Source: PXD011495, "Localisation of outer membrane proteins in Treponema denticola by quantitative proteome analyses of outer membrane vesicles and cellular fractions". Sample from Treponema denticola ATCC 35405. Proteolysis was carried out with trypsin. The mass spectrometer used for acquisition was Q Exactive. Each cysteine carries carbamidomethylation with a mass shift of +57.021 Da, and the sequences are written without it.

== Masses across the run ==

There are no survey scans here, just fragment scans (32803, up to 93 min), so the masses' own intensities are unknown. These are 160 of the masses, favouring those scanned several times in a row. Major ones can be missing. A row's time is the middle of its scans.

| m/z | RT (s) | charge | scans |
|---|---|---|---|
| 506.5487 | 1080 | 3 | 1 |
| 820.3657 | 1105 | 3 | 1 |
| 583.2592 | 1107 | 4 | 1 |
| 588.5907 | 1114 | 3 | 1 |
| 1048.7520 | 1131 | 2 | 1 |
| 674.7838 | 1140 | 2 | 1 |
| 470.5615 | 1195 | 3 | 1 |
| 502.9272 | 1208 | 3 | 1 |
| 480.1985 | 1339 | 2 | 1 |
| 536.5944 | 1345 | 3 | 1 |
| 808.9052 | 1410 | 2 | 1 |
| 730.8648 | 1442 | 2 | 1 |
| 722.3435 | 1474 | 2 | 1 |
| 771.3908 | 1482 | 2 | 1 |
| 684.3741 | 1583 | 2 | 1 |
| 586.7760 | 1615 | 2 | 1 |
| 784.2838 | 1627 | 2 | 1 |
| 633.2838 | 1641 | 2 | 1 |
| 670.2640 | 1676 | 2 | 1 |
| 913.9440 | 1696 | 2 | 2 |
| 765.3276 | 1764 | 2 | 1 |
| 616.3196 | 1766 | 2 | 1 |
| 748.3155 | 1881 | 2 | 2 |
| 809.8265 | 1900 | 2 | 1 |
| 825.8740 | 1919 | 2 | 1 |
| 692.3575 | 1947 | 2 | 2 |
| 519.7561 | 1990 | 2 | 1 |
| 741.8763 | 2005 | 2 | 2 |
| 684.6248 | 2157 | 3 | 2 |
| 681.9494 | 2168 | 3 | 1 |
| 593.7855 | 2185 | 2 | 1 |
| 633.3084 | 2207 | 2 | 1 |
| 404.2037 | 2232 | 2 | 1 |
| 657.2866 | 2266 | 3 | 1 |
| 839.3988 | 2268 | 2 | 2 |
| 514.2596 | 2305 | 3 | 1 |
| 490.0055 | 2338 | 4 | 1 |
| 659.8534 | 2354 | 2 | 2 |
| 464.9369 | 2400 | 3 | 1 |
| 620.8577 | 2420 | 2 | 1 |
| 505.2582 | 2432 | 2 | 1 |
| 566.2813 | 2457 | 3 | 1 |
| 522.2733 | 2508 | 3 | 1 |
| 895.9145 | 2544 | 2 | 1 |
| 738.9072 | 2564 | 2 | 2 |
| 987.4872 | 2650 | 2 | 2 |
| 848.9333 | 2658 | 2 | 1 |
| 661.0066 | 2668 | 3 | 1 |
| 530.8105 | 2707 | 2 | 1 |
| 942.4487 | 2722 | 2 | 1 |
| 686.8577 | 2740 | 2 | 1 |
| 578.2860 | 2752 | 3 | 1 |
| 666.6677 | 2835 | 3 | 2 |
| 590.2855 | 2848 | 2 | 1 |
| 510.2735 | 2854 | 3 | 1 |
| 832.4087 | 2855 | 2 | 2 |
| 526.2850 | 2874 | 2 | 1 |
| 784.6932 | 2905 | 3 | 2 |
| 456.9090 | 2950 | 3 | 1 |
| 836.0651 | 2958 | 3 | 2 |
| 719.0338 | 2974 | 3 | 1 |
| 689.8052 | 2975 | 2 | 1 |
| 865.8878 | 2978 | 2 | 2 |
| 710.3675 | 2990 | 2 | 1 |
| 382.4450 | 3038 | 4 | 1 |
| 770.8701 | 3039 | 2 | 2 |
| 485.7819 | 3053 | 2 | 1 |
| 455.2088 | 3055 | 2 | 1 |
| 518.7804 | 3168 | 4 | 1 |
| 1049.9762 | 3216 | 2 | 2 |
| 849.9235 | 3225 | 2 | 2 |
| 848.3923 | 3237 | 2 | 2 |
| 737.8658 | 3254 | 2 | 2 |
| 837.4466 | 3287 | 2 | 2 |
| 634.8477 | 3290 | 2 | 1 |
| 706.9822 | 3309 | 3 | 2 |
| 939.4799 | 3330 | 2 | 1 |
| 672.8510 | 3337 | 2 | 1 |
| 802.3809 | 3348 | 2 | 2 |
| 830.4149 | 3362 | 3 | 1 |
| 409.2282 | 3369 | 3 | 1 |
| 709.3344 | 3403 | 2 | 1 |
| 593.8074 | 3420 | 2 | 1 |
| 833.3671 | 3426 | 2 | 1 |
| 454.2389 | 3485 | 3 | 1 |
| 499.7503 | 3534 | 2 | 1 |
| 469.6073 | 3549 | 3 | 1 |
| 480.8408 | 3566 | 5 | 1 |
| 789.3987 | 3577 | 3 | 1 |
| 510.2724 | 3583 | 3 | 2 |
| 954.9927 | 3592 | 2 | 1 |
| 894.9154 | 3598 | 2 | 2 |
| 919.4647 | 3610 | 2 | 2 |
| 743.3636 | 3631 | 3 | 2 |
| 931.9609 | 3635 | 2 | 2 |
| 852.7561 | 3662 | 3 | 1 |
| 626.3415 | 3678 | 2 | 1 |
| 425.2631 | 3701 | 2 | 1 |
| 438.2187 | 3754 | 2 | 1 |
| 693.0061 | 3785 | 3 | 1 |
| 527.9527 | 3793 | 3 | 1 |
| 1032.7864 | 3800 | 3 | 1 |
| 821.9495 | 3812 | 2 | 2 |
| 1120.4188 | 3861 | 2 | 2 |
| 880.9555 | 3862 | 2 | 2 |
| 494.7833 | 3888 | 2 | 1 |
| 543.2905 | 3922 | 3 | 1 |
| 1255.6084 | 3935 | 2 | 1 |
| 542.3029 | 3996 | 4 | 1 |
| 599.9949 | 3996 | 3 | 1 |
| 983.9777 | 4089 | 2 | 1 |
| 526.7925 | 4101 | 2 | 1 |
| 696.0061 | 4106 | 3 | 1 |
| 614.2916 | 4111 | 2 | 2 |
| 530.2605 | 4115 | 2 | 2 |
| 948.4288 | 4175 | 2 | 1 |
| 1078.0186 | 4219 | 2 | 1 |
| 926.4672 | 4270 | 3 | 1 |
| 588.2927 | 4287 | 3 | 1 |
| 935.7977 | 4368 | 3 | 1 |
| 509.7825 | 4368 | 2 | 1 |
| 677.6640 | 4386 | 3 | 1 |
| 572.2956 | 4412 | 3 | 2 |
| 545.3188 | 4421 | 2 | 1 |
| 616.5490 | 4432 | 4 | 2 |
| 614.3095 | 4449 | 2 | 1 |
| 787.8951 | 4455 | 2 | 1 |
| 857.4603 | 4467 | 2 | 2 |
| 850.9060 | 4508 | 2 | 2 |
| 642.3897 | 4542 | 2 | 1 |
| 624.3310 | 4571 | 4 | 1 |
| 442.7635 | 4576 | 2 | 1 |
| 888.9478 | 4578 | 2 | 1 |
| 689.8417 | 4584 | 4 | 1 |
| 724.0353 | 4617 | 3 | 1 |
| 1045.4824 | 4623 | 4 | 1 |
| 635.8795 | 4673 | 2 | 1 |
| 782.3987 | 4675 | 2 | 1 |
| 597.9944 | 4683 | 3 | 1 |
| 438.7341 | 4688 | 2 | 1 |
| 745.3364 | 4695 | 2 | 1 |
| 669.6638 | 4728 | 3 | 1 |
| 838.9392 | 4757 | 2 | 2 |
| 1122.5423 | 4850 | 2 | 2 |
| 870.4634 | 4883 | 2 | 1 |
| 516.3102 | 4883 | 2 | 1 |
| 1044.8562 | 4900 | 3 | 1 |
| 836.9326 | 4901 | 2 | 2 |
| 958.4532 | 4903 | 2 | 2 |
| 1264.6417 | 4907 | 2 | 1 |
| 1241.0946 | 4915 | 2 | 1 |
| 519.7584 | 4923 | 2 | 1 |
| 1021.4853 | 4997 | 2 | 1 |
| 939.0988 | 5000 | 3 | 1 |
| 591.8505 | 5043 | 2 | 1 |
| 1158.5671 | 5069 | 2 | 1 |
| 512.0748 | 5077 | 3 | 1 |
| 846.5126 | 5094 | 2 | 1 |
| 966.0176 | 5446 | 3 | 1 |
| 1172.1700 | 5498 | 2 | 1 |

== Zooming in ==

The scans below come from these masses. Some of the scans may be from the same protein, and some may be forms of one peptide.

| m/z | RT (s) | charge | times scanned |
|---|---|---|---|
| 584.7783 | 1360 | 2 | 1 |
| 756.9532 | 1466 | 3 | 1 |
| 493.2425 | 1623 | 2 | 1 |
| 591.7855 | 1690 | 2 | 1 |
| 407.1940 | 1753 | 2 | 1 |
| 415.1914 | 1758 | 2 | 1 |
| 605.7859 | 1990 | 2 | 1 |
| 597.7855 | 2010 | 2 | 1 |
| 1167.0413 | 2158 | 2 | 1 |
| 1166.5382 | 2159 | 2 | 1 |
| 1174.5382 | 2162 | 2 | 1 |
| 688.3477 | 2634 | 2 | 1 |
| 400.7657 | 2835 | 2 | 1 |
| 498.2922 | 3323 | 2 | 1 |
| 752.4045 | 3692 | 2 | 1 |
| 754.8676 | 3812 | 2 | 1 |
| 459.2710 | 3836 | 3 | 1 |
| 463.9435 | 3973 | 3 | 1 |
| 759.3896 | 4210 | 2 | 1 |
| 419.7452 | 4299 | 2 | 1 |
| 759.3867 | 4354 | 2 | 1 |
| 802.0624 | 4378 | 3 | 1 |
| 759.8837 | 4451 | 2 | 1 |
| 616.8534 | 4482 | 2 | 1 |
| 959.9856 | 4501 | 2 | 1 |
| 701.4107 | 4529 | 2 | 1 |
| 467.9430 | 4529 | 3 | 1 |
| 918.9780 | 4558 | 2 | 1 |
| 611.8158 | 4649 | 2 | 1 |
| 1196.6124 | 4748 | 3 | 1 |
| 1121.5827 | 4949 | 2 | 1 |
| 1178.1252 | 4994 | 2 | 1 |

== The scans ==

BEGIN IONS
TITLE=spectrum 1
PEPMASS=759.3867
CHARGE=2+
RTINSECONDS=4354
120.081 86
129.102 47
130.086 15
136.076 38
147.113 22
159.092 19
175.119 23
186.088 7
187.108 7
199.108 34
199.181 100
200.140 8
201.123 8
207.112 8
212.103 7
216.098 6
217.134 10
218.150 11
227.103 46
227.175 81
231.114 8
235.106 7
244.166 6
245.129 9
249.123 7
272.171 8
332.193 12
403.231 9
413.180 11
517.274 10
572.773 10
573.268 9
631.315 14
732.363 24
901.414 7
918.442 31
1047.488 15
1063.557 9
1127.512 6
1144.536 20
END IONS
Possible identities:
1. ILFPEWTNNANAK: 0.90
Peak annotations: 120.081: immonium F, 129.102: y1-H2O, 130.086: y1-NH3, 147.113: y1, 159.092: immonium W, 186.088: internal NA, 199.108: internal PE-CO, 199.181: a2, 200.140: y2-H2O, 201.123: y2-NH3, 216.098: internal TN, 217.134: internal FP-CO, 218.150: y2, 227.103: internal PE, 227.175: b2, 245.129: internal FP, 332.193: y3, 403.231: y4, 413.180: internal PEW, 517.274: y5, 572.773: y10²⁺, 631.315: y6, 732.363: y7, 901.414: y8-NH3, 918.442: y8, 1047.488: y9, 1127.512: y10-NH3, 1144.536: y10

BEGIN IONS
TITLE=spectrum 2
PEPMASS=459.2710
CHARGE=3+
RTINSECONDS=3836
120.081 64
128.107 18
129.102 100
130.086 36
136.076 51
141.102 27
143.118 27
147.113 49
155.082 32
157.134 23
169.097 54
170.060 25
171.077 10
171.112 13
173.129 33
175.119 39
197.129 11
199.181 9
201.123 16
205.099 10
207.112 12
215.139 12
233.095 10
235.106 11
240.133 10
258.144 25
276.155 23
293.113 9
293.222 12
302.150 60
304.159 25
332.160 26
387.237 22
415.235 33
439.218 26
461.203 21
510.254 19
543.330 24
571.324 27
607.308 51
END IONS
Possible identities:
1. IKPGFLIPAYEK: 0.99
Peak annotations: 120.081: immonium F, 129.102: y1-H2O, 130.086: y1-NH3, 136.076: immonium Y, 147.113: y1, 258.144: y2-H2O, 276.155: y2, 302.150: internal PGF, 304.159: y5²⁺, 332.160: internal PAY, 415.235: internal PGFL, 439.218: y3, 461.203: internal PAYE, 510.254: y4, 543.330: b5, 607.308: y5

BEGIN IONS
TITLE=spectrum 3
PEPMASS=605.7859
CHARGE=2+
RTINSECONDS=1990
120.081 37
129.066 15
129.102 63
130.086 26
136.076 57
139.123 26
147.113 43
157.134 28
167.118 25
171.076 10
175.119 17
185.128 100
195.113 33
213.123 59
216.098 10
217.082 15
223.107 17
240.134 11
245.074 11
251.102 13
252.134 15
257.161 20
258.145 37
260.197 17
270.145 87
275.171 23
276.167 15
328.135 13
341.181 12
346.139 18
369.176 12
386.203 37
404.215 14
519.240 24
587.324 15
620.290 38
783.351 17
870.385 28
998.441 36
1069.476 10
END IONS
Possible identities:
1. [Acetyl]-VAGASYTDEQK: 0.90
Peak annotations: 129.066: internal AG, 129.102: y1-H2O, 130.086: y1-NH3, 136.076: immonium Y, 147.113: y1, 185.128: a2, 195.113: b2-H2O, 213.123: b2, 216.098: internal GAS, 217.082: internal TD, 223.107: internal SY-CO, 251.102: internal SY, 252.134: b3-H2O, 257.161: y2-H2O, 258.145: y2-NH3, 270.145: b3, 275.171: y2, 341.181: b4, 386.203: y3-H2O, 404.215: y3, 519.240: y4, 620.290: y5, 783.351: y6, 870.385: y7, 998.441: y9, 1069.476: y10

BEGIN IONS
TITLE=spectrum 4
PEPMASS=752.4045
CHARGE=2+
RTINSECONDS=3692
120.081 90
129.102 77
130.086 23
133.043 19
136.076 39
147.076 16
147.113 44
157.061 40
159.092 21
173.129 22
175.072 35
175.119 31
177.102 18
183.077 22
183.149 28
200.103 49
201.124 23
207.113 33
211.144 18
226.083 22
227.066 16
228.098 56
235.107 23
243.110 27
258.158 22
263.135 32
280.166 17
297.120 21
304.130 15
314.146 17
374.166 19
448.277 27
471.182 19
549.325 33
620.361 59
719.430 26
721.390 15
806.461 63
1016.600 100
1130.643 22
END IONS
Possible identities:
1. SSAQNPLSVATSTIK: 0.99
Peak annotations: 129.102: y1-H2O, 130.086: y1-NH3, 147.076: a2, 147.113: y1, 157.061: b2-H2O, 173.129: internal LS-CO, 175.072: b2, 183.149: internal PL-CO, 200.103: internal AQ, 201.124: internal LS, 211.144: internal PL, 228.098: b3-H2O, 243.110: internal QN, 314.146: internal AQN, 374.166: b4, 448.277: y4, 471.182: b5-NH3, 549.325: y5, 620.361: y6, 719.430: y7, 806.461: y8, 1016.600: y10, 1130.643: y11

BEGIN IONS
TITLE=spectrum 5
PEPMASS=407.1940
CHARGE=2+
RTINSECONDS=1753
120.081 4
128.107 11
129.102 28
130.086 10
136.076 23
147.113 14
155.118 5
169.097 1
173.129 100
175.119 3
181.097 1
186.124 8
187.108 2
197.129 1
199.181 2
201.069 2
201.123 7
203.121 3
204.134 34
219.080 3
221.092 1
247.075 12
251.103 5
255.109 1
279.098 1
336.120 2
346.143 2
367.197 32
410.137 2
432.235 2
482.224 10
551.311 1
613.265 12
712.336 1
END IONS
Possible identities:
1. TVMDYGK: 0.99
Peak annotations: 129.102: y1-H2O, 130.086: y1-NH3, 136.076: immonium Y, 147.113: y1, 173.129: a2, 186.124: y2-H2O, 187.108: y2-NH3, 201.123: b2, 204.134: y2, 219.080: internal MD-CO, 221.092: internal YG, 247.075: internal MD, 251.103: internal DY-CO, 279.098: internal DY, 336.120: internal DYG, 346.143: internal VMD, 367.197: y3, 410.137: internal MDY, 482.224: y4, 613.265: y5, 712.336: y6

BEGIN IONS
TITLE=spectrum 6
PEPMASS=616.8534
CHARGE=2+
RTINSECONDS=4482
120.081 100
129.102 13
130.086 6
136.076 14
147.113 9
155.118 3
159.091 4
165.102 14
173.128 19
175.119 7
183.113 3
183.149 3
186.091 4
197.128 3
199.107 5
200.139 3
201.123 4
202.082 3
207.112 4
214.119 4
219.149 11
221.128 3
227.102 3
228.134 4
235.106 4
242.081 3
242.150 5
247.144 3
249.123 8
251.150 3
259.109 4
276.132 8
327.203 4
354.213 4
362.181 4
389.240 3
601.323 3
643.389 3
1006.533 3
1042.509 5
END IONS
Possible identities: unidentified

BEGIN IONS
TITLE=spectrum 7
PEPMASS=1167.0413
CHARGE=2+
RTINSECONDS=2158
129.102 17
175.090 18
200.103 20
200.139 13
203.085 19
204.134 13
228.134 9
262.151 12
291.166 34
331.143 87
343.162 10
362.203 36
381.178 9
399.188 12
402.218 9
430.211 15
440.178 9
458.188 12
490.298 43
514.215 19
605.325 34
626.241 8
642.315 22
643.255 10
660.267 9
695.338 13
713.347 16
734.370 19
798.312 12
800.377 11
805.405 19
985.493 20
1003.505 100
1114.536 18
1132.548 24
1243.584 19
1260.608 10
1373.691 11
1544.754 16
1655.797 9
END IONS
Possible identities:
1. MAQVDDQGNLQEPTAEDKASGK via the M+1 peak: 0.99
Peak annotations: 129.102: y1-H2O, 175.090: a2, 200.103: internal AQ, 200.139: internal KA, 203.085: b2, 204.134: y2, 228.134: internal QV, 291.166: y3, 331.143: b3, 343.162: internal QVD, 362.203: y4, 399.188: internal EPTA, 402.218: a4, 430.211: b4, 458.188: internal QVDD, 490.298: y5, 514.215: internal PTAED, 605.325: y6, 660.267: b6, 734.370: y7, 805.405: y8, 985.493: y10-H2O, 1003.505: y10, 1114.536: y11-H2O, 1132.548: y11, 1243.584: y12-NH3, 1260.608: y12, 1373.691: y13, 1544.754: y15, 1655.797: y16-NH3

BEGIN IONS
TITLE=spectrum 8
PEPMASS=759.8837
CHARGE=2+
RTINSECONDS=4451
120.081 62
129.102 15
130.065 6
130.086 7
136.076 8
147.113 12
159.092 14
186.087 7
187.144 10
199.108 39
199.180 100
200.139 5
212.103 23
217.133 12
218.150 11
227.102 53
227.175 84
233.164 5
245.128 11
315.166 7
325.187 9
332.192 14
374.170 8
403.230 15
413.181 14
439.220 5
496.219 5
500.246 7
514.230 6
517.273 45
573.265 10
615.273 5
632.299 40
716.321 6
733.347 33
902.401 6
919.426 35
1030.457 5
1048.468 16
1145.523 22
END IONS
Against scan 1, the neutral mass is about 0.99 Da heavier. Shared peaks include that scan's b2, y1, y2, y3, y4 and y5. Moved by the same mass: that scan's y6 to 632.299, y7 to 733.347, y8 to 919.426, y9 to 1048.468, y10 to 1145.523.
Possible identities:
1. ILFPEWTN[Deamidated]NANAK: 0.90
2. ILFPEWTNN[Deamidated]ANAK: 0.05
The fragments leave the site open.
Peak annotations under the best match: 120.081: immonium F, 129.102: y1-H2O, 130.086: y1-NH3, 147.113: y1, 159.092: immonium W, 186.087: internal NA, 199.108: internal PE-CO, 199.180: a2, 200.139: y2-H2O, 217.133: internal FP-CO, 218.150: y2, 227.102: internal PE, 227.175: b2, 245.128: internal FP, 315.166: y3-NH3, 332.192: y3, 374.170: internal FPE, 403.230: y4, 413.181: internal PEW, 500.246: y5-NH3, 514.230: internal PEWT, 517.273: y5, 573.265: y10²⁺, 615.273: y6-NH3, 632.299: y6, 716.321: y7-NH3, 733.347: y7, 902.401: y8-NH3, 919.426: y8, 1030.457: y9-H2O, 1048.468: y9, 1145.523: y10

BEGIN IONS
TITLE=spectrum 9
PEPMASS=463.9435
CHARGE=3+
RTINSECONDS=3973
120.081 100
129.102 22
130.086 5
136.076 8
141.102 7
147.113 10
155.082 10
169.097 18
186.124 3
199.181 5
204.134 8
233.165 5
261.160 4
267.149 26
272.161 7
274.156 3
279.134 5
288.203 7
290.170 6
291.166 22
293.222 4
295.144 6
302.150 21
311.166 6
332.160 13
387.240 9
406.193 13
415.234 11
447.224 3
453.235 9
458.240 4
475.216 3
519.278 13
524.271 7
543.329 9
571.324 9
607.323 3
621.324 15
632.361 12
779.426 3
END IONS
Relative to scan 2, the neutral mass is about 14.02 Da heavier. Recurring here: scan 2's b5 and y1. Shifted by that mass, divided by the ion's charge: scan 2's y2 to 290.170, y3 to 453.235, y4 to 524.271, y5 to 621.324, y5²⁺ to 311.166.
Possible identities:
1. IKPGFLIPAYE[Methyl]K: 0.90
Peak annotations: 120.081: immonium F, 129.102: y1-H2O, 130.086: y1-NH3, 136.076: immonium Y, 141.102: internal PA-CO, 147.113: y1, 155.082: internal PG, 169.097: internal PA, 233.165: internal FL-CO, 261.160: internal FL, 272.161: y2-H2O, 290.170: y2, 302.150: internal PGF, 311.166: y5²⁺, 332.160: internal PAY, 415.234: internal PGFL, 453.235: y3, 475.216: internal PAYE[Methyl], 524.271: y4, 543.329: b5, 621.324: y5

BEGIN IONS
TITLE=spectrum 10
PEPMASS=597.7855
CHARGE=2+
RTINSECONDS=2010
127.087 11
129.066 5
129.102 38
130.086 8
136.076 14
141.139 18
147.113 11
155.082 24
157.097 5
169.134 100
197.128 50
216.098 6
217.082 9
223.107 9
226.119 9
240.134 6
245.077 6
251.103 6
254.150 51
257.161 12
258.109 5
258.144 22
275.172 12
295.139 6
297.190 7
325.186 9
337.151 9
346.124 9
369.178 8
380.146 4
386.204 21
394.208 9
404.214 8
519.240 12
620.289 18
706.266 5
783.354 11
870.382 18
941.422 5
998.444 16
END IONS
Relative to scan 3, the neutral mass is about 16.00 Da lighter. Shared peaks include that scan's y1, y2, y3, y4, y5, y6, y7 and y9. Shifted by that mass: that scan's b2 to 197.128, b3 to 254.150, b4 to 325.186.
Possible identities:
1. [Delta:H(2)C(2)]-VAGASYTDEQK: 0.90
Peak annotations: 129.066: internal AG, 129.102: y1-H2O, 130.086: y1-NH3, 136.076: immonium Y, 147.113: y1, 169.134: a2, 197.128: b2, 216.098: internal GAS, 217.082: internal TD, 223.107: internal SY-CO, 245.077: internal DE, 251.103: internal SY, 254.150: b3, 257.161: y2-H2O, 258.109: internal EQ, 258.144: y2-NH3, 275.172: y2, 297.190: a4, 325.186: b4, 346.124: internal TDE, 380.146: internal YTD, 386.204: y3-H2O, 394.208: b5-H2O, 404.214: y3, 519.240: y4, 620.289: y5, 783.354: y6, 870.382: y7, 941.422: y8, 998.444: y9

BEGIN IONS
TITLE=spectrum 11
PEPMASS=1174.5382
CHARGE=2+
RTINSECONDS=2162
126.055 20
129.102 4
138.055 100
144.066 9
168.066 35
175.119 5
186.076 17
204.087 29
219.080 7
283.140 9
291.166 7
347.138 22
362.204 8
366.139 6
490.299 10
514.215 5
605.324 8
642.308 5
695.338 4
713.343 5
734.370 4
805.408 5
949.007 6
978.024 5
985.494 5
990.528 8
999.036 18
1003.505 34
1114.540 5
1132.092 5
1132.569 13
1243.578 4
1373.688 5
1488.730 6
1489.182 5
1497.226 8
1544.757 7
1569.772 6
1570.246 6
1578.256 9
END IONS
Possible identities:
1. M[Oxidation]AQVDDQGNLQEPTAEDKASGK: 0.99
Peak annotations: 129.102: y1-H2O, 219.080: b2, 283.140: b3-CH4SO, 291.166: y3, 347.138: b3, 362.204: y4, 490.299: y5, 514.215: internal PTAED, 605.324: y6, 642.308: internal PTAEDK, 734.370: y7, 805.408: y8, 985.494: y10-H2O, 1003.505: y10, 1114.540: y11-H2O, 1243.578: y12-NH3, 1373.688: y13, 1544.757: y15

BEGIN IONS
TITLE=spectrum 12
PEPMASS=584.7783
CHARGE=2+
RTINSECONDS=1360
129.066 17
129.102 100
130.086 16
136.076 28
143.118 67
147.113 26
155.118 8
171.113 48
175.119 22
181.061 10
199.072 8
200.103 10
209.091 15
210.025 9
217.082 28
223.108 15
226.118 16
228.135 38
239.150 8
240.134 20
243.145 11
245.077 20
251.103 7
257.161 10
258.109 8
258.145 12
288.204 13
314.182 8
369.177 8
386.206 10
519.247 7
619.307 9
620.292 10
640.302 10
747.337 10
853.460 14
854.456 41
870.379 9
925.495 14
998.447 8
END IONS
Relative to scan 10, the neutral mass is about 26.01 Da lighter. The peaks in common include that scan's y1, y4, y5, y7 and y9. Moved by the same mass: scan 10's b2 to 171.113, b3 to 228.135.
Possible identities:
1. VAGASYTDEQK: 0.99
Peak annotations: 129.102: y1-H2O, 130.086: y1-NH3, 136.076: immonium Y, 143.118: a2, 147.113: y1, 171.113: b2, 200.103: internal AGA, 228.135: b3, 257.161: y2-H2O, 258.145: y2-NH3, 386.206: b5, 519.247: y4, 620.292: y5, 747.337: b8-H2O, 870.379: y7, 998.447: y9

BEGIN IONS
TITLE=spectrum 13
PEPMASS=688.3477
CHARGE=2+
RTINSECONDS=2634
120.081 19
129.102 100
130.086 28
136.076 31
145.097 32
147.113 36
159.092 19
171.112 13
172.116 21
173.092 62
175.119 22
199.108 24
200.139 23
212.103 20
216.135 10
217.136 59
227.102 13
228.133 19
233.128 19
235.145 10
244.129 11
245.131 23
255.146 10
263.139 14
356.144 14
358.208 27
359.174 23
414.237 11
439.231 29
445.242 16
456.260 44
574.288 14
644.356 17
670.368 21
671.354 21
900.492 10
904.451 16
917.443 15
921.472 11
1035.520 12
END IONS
Possible identities:
1. TAAPNSFIESPNK: 0.99
Peak annotations: 120.081: immonium F, 129.102: y1-H2O, 130.086: y1-NH3, 145.097: a2, 147.113: y1, 173.092: b2, 216.135: a3, 244.129: b3, 358.208: y3, 445.242: y4, 574.288: y5, 904.451: y8-NH3, 921.472: y8, 1035.520: y9

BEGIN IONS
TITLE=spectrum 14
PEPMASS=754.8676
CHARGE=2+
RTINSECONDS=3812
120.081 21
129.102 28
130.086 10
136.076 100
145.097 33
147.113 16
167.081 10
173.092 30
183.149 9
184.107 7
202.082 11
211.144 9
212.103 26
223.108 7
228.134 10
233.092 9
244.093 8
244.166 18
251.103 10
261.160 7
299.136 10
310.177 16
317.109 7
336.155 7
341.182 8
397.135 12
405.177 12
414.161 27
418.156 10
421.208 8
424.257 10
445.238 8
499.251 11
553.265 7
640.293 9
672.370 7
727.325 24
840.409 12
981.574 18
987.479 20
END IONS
Possible identities:
1. TAYSVFLSSNEYK: 0.99
Peak annotations: 120.081: immonium F, 129.102: y1-H2O, 130.086: y1-NH3, 136.076: immonium Y, 145.097: a2, 147.113: y1, 173.092: b2, 202.082: internal SN, 223.108: internal YS-CO, 233.092: internal YS-H2O, 244.093: internal NE, 251.103: internal YS, 261.160: internal FL, 310.177: y2, 336.155: b3, 405.177: b4-H2O, 418.156: internal SSNE, 421.208: y3-H2O, 553.265: y4, 640.293: y5, 727.325: y6, 840.409: y7, 987.479: y8

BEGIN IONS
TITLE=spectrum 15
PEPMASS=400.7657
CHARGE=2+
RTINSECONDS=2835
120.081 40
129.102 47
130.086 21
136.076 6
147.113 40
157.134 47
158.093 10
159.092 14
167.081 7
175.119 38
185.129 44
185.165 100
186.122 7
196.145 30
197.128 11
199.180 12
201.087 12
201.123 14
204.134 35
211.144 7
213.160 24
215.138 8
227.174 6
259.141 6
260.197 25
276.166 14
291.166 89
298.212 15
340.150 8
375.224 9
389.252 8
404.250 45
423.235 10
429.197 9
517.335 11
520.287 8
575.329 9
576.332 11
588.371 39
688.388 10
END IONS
Possible identities:
1. VIAIISGK: 0.99
Peak annotations: 129.102: y1-H2O, 130.086: y1-NH3, 147.113: y1, 157.134: internal IA-CO, 185.129: internal IA, 185.165: a2, 186.122: y2-H2O, 199.180: internal II-CO, 201.123: internal IS, 204.134: y2, 213.160: b2, 227.174: internal II, 291.166: y3, 298.212: internal IAI, 404.250: y4, 517.335: y5, 588.371: y6

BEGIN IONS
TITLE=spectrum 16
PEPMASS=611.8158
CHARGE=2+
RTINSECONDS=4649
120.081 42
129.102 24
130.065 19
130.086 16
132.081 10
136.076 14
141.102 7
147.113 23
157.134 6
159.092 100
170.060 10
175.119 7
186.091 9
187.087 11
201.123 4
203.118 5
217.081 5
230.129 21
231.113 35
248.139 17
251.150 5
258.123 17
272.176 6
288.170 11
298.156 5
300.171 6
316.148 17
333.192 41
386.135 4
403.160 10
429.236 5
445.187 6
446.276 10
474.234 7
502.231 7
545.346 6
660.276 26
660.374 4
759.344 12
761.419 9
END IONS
Possible identities:
1. QFWTDVIWK: 0.99
Peak annotations: 120.081: immonium F, 129.102: y1-H2O, 130.086: y1-NH3, 147.113: y1, 159.092: immonium W, 217.081: internal TD, 248.139: a2, 258.123: b2-H2O, 272.176: internal IW-CO, 300.171: internal IW, 316.148: internal TDV, 333.192: y2, 403.160: internal WTD, 429.236: internal TDVI, 445.187: b3-NH3, 446.276: y3, 502.231: internal WTDV, 545.346: y4, 660.276: b5-H2O, 660.374: y5, 759.344: b6-H2O, 761.419: y6

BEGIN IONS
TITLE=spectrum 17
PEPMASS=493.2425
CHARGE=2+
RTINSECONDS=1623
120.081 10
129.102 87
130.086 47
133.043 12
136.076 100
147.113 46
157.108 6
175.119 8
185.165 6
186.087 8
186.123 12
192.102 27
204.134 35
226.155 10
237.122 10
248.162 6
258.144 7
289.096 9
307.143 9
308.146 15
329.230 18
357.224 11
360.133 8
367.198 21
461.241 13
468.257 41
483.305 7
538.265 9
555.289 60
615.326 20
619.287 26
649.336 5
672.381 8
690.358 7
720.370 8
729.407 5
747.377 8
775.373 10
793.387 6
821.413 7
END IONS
Relative to scan 5, this peptide measures about 172.10 Da heavier. Shared peaks include scan 5's y1, y2 and y3.
Possible identities:
1. RTVM[Oxidation]DYGK: 0.99
Peak annotations: 129.102: y1-H2O, 130.086: y1-NH3, 136.076: immonium Y, 147.113: y1, 186.123: y2-H2O, 204.134: y2, 329.230: a3, 357.224: b3, 367.198: y3, 461.241: prec-CH4SO²⁺, 555.289: b5-CH4SO, 619.287: b5, 775.373: b7-CH4SO

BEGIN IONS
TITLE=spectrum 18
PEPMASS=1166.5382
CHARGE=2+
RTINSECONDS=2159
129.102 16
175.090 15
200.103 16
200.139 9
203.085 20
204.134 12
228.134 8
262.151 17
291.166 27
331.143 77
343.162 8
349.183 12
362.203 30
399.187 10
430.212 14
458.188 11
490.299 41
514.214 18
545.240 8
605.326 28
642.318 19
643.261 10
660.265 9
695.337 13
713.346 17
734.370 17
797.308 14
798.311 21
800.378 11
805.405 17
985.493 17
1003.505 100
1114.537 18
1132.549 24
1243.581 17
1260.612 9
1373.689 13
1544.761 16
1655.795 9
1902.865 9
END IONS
Compared with scan 11, this peptide measures about 16.00 Da lighter. Shared peaks include that scan's y4, y5, y6, y7, y8, y10, y13 and y15. Moved by the same mass: scan 11's b2 to 203.085, b3 to 331.143.
Possible identities:
1. MAQVDDQGNLQEPTAEDKASGK: 0.99
Peak annotations: 129.102: y1-H2O, 175.090: a2, 200.103: internal AQ, 200.139: internal KA, 203.085: b2, 204.134: y2, 228.134: internal QV, 291.166: y3, 331.143: b3, 343.162: internal QVD, 362.203: y4, 399.187: internal EPTA, 430.212: b4, 458.188: internal QVDD, 490.299: y5, 514.214: internal PTAED, 545.240: b5, 605.326: y6, 660.265: b6, 734.370: y7, 805.405: y8, 985.493: y10-H2O, 1003.505: y10, 1114.537: y11-H2O, 1132.549: y11, 1243.581: y12-NH3, 1260.612: y12, 1373.689: y13, 1544.761: y15, 1655.795: y16-NH3, 1902.865: y18

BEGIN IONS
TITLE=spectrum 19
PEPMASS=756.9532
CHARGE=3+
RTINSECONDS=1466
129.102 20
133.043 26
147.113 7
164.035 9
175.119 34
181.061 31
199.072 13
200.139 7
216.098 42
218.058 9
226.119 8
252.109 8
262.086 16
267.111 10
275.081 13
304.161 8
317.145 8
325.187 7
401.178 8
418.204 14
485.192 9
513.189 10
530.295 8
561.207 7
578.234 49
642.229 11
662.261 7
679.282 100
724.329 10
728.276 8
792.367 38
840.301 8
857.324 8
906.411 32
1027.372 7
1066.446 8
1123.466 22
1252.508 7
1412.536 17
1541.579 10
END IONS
Possible identities:
1. SQTCNHECEGCNLTCNER: 0.99
Peak annotations: 133.043: immonium C(cam), 175.119: y1, 199.072: b2-NH3, 216.098: b2, 218.058: internal GC, 252.109: internal NH, 262.086: internal TC, 267.111: internal HE, 275.081: internal CN, 304.161: y2, 317.145: b3, 401.178: y3-NH3, 418.204: y3, 513.189: internal TCNH, 561.207: y4-NH3, 578.234: y4, 662.261: y5-NH3, 679.282: y5, 728.276: b6, 792.367: y6, 840.301: b7-NH3, 857.324: b7, 906.411: y7, 1027.372: y16²⁺, 1066.446: y8, 1123.466: y9, 1252.508: y10, 1412.536: y11, 1541.579: y12

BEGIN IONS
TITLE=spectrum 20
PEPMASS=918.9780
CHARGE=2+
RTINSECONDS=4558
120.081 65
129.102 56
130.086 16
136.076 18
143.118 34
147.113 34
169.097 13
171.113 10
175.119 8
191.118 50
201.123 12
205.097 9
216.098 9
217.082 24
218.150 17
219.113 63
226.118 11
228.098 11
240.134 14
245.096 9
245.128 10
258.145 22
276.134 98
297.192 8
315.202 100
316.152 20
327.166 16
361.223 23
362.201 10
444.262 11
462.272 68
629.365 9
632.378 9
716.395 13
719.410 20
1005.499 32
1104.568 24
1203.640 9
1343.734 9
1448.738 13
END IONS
Possible identities:
1. AFGISGTVVGNDSGIFPAK: 0.99
Peak annotations: 120.081: immonium F, 129.102: y1-H2O, 130.086: y1-NH3, 143.118: internal GI-CO, 147.113: y1, 169.097: internal PA, 171.113: internal GI, 191.118: a2, 201.123: y2-NH3, 205.097: internal FG, 218.150: y2, 219.113: b2, 240.134: internal GIS-H2O, 245.128: internal FP, 258.145: internal GIS, 276.134: b3, 297.192: y3-H2O, 315.202: y3, 444.262: y4-H2O, 462.272: y4, 632.378: y6, 719.410: y7, 1005.499: y10, 1104.568: y11, 1203.640: y12, 1448.738: y15

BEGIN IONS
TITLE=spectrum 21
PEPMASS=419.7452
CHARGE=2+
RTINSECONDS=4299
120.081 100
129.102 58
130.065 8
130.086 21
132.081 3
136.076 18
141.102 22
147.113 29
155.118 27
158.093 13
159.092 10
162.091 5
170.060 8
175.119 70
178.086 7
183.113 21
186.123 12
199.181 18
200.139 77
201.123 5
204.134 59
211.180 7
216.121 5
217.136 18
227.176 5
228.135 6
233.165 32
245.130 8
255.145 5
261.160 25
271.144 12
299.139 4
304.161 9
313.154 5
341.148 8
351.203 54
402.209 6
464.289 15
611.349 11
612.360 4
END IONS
Possible identities:
1. NIFLFGK: 0.85
Peak annotations: 120.081: immonium F, 129.102: y1-H2O, 130.086: y1-NH3, 147.113: y1, 186.123: y2-H2O, 200.139: a2, 204.134: y2, 228.135: b2, 233.165: internal IF-CO, 261.160: internal IF, 351.203: y3, 464.289: y4

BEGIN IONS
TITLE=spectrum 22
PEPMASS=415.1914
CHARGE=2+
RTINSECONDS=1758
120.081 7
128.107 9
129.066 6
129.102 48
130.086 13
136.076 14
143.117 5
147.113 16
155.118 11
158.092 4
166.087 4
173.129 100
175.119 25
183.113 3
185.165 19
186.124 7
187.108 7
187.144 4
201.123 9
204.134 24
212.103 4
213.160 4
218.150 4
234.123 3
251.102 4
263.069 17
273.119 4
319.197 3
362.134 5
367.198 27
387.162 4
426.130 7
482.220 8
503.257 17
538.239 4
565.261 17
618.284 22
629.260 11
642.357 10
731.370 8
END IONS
Relative to scan 5, this peptide measures about 15.99 Da heavier. Recurring here: scan 5's b2, y1, y2, y3 and y4. Shifted by that mass: that scan's y5 to 629.260.
Possible identities:
1. TVM[Oxidation]DYGK: 0.98
Peak annotations: 129.102: y1-H2O, 130.086: y1-NH3, 136.076: immonium Y, 147.113: y1, 173.129: a2, 183.113: b2-H2O, 186.124: y2-H2O, 187.108: y2-NH3, 201.123: b2, 204.134: y2, 263.069: internal M[Oxidation]D, 367.198: y3, 426.130: internal M[Oxidation]DY, 482.220: y4, 565.261: y5-CH4SO, 629.260: y5

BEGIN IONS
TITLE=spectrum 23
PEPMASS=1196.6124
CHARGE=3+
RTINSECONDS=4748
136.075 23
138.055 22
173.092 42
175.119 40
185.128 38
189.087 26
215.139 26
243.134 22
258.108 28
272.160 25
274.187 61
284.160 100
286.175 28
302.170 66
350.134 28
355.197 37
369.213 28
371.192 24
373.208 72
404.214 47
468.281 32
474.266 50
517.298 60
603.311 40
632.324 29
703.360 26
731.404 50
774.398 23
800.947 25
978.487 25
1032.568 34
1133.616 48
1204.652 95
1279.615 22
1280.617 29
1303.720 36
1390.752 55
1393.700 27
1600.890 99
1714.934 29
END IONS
Possible identities:
1. TSLALEQWDVELNSSAQNPLSVATSTIKEAEVR via the M+1 peak: 0.85
Peak annotations: 173.092: internal AT, 175.119: y1, 185.128: internal LA, 189.087: b2, 215.139: internal TI, 243.134: internal LE, 258.108: internal EQ, 272.160: internal SLA, 274.187: y2, 284.160: b3-H2O, 302.170: b3, 355.197: b4-H2O, 371.192: internal LEQ, 373.208: b4, 468.281: b5-H2O, 474.266: y4, 603.311: y5, 731.404: y6, 800.947: y15²⁺, 1032.568: y9, 1133.616: y10, 1204.652: y11, 1303.720: y12, 1390.752: y13, 1600.890: y15, 1714.934: y16

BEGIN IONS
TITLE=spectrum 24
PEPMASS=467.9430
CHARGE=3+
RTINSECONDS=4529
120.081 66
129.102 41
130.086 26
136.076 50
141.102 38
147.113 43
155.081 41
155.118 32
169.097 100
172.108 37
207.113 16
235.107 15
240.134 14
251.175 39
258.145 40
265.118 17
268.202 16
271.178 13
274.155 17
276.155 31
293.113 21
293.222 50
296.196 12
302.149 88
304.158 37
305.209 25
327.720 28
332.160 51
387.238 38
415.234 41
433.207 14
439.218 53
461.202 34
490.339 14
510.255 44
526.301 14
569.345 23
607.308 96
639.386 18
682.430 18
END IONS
Against scan 2, the neutral mass is about 26.02 Da heavier. The peaks in common include scan 2's y1, y2, y3, y4, y5 and y5²⁺. Moved by the same mass: that scan's b5 to 569.345.
Possible identities:
1. [Delta:H(2)C(2)]-IKPGFLIPAYEK: 0.80
Peak annotations: 120.081: immonium F, 129.102: y1-H2O, 130.086: y1-NH3, 136.076: immonium Y, 141.102: internal PA-CO, 147.113: y1, 155.081: internal PG, 169.097: internal PA, 207.113: internal AY-CO, 235.107: internal AY, 251.175: b2-NH3, 258.145: y2-H2O, 265.118: internal YE-CO, 268.202: b2, 276.155: y2, 293.113: internal YE, 302.149: internal PGF, 304.158: y5²⁺, 332.160: internal PAY, 415.234: internal PGFL, 439.218: y3, 461.202: internal PAYE, 510.255: y4, 569.345: b5, 607.308: y5, 682.430: b6

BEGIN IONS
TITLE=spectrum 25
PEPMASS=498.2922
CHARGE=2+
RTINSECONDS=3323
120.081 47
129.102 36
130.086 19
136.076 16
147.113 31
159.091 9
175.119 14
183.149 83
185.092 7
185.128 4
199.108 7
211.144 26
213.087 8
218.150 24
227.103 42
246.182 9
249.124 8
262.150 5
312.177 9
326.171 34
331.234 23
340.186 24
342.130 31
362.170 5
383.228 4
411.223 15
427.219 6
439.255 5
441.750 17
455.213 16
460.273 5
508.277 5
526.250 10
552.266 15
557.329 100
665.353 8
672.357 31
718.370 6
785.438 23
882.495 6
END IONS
Possible identities:
1. LPIDPEIAK: 0.99
Peak annotations: 129.102: y1-H2O, 130.086: y1-NH3, 147.113: y1, 183.149: a2, 185.092: internal DP-CO, 185.128: internal IA, 199.108: internal PE-CO, 211.144: b2, 213.087: internal DP, 218.150: y2, 227.103: internal PE, 326.171: internal PID, 331.234: y3, 340.186: internal PEI, 342.130: internal DPE, 411.223: internal PEIA, 439.255: b4, 441.750: y8²⁺, 455.213: internal IDPE, 460.273: y4, 552.266: internal PIDPE, 557.329: y5, 665.353: b6, 672.357: y6, 785.438: y7, 882.495: y8

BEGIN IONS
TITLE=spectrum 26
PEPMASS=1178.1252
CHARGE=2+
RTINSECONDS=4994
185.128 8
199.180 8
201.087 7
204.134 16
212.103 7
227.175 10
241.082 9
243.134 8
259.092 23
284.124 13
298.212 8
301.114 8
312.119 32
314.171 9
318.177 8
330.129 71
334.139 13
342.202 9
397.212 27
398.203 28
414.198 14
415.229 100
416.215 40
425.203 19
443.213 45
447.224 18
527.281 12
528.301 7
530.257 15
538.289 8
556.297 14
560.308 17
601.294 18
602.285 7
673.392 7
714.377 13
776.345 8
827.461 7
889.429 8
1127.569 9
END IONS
Possible identities:
1. EEAIIIDFALLNADIIADPNGK: 0.99
Peak annotations: 185.128: internal AI, 199.180: internal II-CO, 201.087: internal EA, 204.134: y2, 212.103: internal PN, 227.175: internal II, 241.082: b2-H2O, 259.092: b2, 284.124: internal ADP, 298.212: internal AII, 301.114: internal NAD, 312.119: b3-H2O, 314.171: internal EAI, 318.177: y3, 330.129: b3, 334.139: internal DFA, 342.202: internal IID, 398.203: y4-NH3, 414.198: internal LNAD, 415.229: y4, 425.203: b4-H2O, 443.213: b4, 447.224: internal IDFA, 528.301: a5, 530.257: y5, 538.289: b5-H2O, 556.297: b5, 601.294: y6, 714.377: y7, 827.461: y8, 1127.569: y11

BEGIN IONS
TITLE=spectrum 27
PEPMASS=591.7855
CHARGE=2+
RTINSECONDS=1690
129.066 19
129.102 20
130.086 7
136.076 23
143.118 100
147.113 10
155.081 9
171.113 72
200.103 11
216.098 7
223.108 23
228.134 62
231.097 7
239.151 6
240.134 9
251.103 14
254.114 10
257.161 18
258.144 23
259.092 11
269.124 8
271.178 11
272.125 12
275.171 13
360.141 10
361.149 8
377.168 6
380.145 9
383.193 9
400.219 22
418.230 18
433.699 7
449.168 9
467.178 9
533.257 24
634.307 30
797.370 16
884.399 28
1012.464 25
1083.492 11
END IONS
Against scan 12, the neutral mass is about 14.01 Da heavier. Recurring here: that scan's b2, b3 and y1. Moved by the same mass: that scan's y4 to 533.257, y5 to 634.307, y7 to 884.399, y9 to 1012.464.
Possible identities:
1. VAGASYTDE[Methyl]QK: 0.90
Peak annotations: 129.066: internal AG, 129.102: y1-H2O, 130.086: y1-NH3, 136.076: immonium Y, 143.118: a2, 147.113: y1, 171.113: b2, 200.103: internal AGA, 216.098: internal GAS, 223.108: internal SY-CO, 228.134: b3, 231.097: internal DE[Methyl]-CO, 251.103: internal SY, 254.114: internal E[Methyl]Q-H2O, 257.161: y2-H2O, 258.144: y2-NH3, 259.092: internal DE[Methyl], 272.125: internal E[Methyl]Q, 275.171: y2, 360.141: internal TDE[Methyl], 380.145: internal YTD, 400.219: y3-H2O, 418.230: y3, 433.699: y7-H2O²⁺, 467.178: internal SYTD, 533.257: y4, 634.307: y5, 797.370: y6, 884.399: y7, 1012.464: y9, 1083.492: y10

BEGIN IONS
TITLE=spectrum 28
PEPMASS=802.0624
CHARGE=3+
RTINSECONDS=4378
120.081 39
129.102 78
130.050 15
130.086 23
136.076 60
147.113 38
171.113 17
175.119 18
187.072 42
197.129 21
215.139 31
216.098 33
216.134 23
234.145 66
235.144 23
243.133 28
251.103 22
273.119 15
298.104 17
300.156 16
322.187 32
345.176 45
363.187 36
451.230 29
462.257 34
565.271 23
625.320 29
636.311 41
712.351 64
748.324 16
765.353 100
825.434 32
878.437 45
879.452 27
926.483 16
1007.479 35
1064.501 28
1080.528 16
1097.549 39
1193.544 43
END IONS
Possible identities:
1. IAHENAELEGELGNTLSYVESK via the M+1 peak: 0.99
Peak annotations: 129.102: y1-H2O, 130.086: y1-NH3, 136.076: immonium Y, 147.113: y1, 171.113: internal LG, 187.072: internal EG, 197.129: internal TL-H2O, 215.139: internal TL, 216.098: internal NT, 216.134: y2-H2O, 234.145: y2, 243.133: internal EL, 251.103: internal SY, 273.119: internal GNT, 300.156: internal LEG, 322.187: b3, 345.176: y3-H2O, 363.187: y3, 451.230: b4, 462.257: y4, 565.271: b5, 625.320: y5, 636.311: b6, 712.351: y6, 748.324: b7-NH3, 765.353: b7, 825.434: y7, 878.437: b8, 926.483: y8, 1007.479: b9, 1064.501: b10, 1080.528: y10-NH3, 1097.549: y10, 1193.544: b11

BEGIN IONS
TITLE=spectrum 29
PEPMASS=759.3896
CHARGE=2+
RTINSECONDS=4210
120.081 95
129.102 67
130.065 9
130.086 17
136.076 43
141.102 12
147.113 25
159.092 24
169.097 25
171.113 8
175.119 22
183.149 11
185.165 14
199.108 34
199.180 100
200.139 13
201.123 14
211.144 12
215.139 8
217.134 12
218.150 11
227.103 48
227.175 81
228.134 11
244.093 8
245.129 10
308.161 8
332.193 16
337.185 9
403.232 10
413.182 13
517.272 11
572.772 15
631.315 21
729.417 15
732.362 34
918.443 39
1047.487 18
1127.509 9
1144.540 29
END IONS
Same precursor as scan 1, but 2 min earlier. Recurring here: scan 1's y4, y5, y6, y7, y8, y9, y10 and y10²⁺.
Possible identities:
1. ILFPEWTNNANAK: 0.99
Peak annotations: 120.081: immonium F, 129.102: y1-H2O, 130.086: y1-NH3, 147.113: y1, 159.092: immonium W, 199.108: internal PE-CO, 199.180: a2, 200.139: y2-H2O, 201.123: y2-NH3, 217.134: internal FP-CO, 218.150: y2, 227.103: internal PE, 227.175: b2, 245.129: internal FP, 332.193: y3, 403.232: y4, 413.182: internal PEW, 517.272: y5, 572.772: y10²⁺, 631.315: y6, 732.362: y7, 918.443: y8, 1047.487: y9, 1127.509: y10-NH3, 1144.540: y10

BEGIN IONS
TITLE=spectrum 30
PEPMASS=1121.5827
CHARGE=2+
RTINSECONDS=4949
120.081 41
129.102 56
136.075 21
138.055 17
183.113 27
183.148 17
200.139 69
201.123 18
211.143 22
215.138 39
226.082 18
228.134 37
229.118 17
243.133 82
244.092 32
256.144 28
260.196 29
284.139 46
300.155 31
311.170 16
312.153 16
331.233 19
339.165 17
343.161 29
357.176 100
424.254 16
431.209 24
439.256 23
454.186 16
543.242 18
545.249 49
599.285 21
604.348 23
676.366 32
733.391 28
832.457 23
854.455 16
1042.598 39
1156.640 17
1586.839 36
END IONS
Possible identities:
1. IENIDAPWFNPIVECIAKL: 0.99
Peak annotations: 120.081: immonium F, 183.148: internal PI-CO, 200.139: internal AK, 201.123: internal ID-CO, 211.143: internal PI, 215.138: a2, 226.082: internal EN-H2O, 228.134: internal NI, 229.118: internal ID, 243.133: b2, 244.092: internal EN, 256.144: internal PW-CO, 260.196: y2, 284.139: internal PW, 300.155: internal IDA, 331.233: y3, 339.165: b3-H2O, 343.161: internal NID, 357.176: b3, 424.254: internal NPIV, 431.209: internal PWF, 439.256: internal PIVE, 545.249: internal PWFN, 599.285: internal PIVEC, 604.348: y5, 733.391: y6, 832.457: y7, 1042.598: y9, 1156.640: y10, 1586.839: y13

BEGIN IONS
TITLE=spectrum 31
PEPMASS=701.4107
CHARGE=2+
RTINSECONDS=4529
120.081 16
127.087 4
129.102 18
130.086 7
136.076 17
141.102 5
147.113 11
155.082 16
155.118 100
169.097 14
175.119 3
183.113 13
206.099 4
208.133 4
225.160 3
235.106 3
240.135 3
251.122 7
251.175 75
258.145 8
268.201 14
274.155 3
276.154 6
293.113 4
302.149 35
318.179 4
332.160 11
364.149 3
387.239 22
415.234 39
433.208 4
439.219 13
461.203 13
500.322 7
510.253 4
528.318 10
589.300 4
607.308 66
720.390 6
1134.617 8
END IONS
Relative to scan 2, this peptide measures about 26.02 Da heavier. Shared peaks include scan 2's y1, y2, y3, y4 and y5.
Possible identities:
1. [Delta:H(2)C(2)]-IKPGFLIPAYEK: 0.85
Peak annotations: 120.081: immonium F, 127.087: internal PG-CO, 129.102: y1-H2O, 130.086: y1-NH3, 136.076: immonium Y, 141.102: internal PA-CO, 147.113: y1, 155.082: internal PG, 169.097: internal PA, 235.106: internal AY, 251.175: b2-NH3, 258.145: y2-H2O, 268.201: b2, 276.154: y2, 293.113: internal YE, 302.149: internal PGF, 318.179: internal GFL, 332.160: internal PAY, 364.149: internal AYE, 415.234: internal PGFL, 439.219: y3, 461.203: internal PAYE, 510.253: y4, 528.318: internal PGFLI, 589.300: y5-H2O, 607.308: y5, 720.390: y6, 1134.617: y10

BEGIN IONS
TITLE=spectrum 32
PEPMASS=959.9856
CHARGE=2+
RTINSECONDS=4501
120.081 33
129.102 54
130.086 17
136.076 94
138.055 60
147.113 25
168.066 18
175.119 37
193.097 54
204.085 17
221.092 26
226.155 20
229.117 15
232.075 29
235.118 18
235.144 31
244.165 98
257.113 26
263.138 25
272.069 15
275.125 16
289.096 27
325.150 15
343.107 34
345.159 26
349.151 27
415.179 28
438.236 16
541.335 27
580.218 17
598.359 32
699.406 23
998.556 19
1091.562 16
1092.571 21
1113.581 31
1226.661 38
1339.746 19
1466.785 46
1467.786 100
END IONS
Possible identities:
1. GYQCAILDADITGPSIPK: 0.99
Peak annotations: 129.102: y1-H2O, 130.086: y1-NH3, 136.076: immonium Y, 147.113: y1, 193.097: a2, 221.092: b2, 226.155: y2-H2O, 229.117: internal LD, 232.075: internal CA, 244.165: y2, 289.096: internal QC, 345.159: internal CAI, 349.151: b3, 541.335: y5, 580.218: b5, 598.359: y6, 699.406: y7, 998.556: y10, 1113.581: y11, 1226.661: y12, 1339.746: y13

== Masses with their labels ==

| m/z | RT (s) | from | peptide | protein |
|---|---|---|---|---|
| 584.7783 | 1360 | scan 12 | VAGASYTDEQK | flaA |
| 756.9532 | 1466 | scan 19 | SQTCNHECEGCNLTCNER | Iron-sulfur cluster carrier protein (Q73JW9) |
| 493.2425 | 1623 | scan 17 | RTVM[Oxidation]DYGK | flaA |
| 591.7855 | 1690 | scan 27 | VAGASYTDE[Methyl]QK | flaA |
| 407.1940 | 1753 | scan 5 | TVMDYGK | flaA |
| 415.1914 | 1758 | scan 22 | TVM[Oxidation]DYGK | flaA |
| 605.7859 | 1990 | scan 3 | [Acetyl]-VAGASYTDEQK | flaA |
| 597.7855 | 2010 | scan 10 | [Delta:H(2)C(2)]-VAGASYTDEQK | flaA |
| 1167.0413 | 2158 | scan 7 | MAQVDDQGNLQEPTAEDKASGK via the M+1 peak | flaA |
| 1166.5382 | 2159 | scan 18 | MAQVDDQGNLQEPTAEDKASGK | flaA |
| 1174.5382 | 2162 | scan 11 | M[Oxidation]AQVDDQGNLQEPTAEDKASGK | flaA |
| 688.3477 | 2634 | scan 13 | TAAPNSFIESPNK | Iron-sulfur cluster carrier protein (Q73JW9) |
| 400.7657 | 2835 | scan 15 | VIAIISGK | Iron-sulfur cluster carrier protein (Q73JW9) |
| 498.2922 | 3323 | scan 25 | LPIDPEIAK | Iron-sulfur cluster carrier protein (Q73JW9) |
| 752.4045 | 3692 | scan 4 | SSAQNPLSVATSTIK | flaA |
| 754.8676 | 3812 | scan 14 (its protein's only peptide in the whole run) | TAYSVFLSSNEYK | FunZ protein, putative (Q73LR7) (rests on one peptide) |
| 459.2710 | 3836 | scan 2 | IKPGFLIPAYEK | flaA |
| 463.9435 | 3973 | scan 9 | IKPGFLIPAYE[Methyl]K | flaA |
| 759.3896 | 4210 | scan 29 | ILFPEWTNNANAK | flaA |
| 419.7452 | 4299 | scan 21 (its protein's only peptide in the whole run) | NIFLFGK | Potassium uptake protein, TrkH family (Q73QY1) (rests on one peptide) |
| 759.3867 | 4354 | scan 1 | ILFPEWTNNANAK | flaA |
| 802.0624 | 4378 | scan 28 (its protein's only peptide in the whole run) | IAHENAELEGELGNTLSYVESK via the M+1 peak | FunZ protein, putative (Q73LR7) (rests on one peptide) |
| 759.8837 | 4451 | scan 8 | ILFPEWTN[Deamidated]NANAK (site uncertain) | flaA |
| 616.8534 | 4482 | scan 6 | unknown | - |
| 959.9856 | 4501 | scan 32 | GYQCAILDADITGPSIPK | Iron-sulfur cluster carrier protein (Q73JW9) |
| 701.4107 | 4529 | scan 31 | [Delta:H(2)C(2)]-IKPGFLIPAYEK | flaA |
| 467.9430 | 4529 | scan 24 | [Delta:H(2)C(2)]-IKPGFLIPAYEK (uncertain) | flaA, if the peptide is right |
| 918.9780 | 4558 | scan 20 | AFGISGTVVGNDSGIFPAK | Iron-sulfur cluster carrier protein (Q73JW9) |
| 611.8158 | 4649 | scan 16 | QFWTDVIWK | Iron-sulfur cluster carrier protein (Q73JW9) |
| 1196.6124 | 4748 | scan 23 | TSLALEQWDVELNSSAQNPLSVATSTIKEAEVR via the M+1 peak | flaA |
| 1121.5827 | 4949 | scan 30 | IENIDAPWFNPIVECIAKL | Iron-sulfur cluster carrier protein (Q73JW9) |
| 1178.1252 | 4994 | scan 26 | EEAIIIDFALLNADIIADPNGK | flaA |

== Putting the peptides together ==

- Scans 1, 2, 3, 4, 5, 7, 8, 9, 10, 11, 12, 17, 18, 22, 23, 26, 27, 29 and 31: 9 peptides of Flagellar filament outer layer protein (flaA, Q73M00). These scans cover residues 22-43, 49-67, 72-104 and 120-166 of its 349 residues. Scan 24 may belong here too.
- Scans 13, 15, 16, 19, 20, 25, 30 and 32: 8 peptides of Iron-sulfur cluster carrier protein (TDE_2518, Q73JW9). These scans cover residues 2-32, 39-46, 66-102, 136-144, 243-251 and 258-276 of its 276 residues.
- Scans 14 and 28: 2 peptides of FunZ protein, putative (TDE_1795, Q73LR7). These scans cover residues 56-68 and 166-187 of its 536 residues.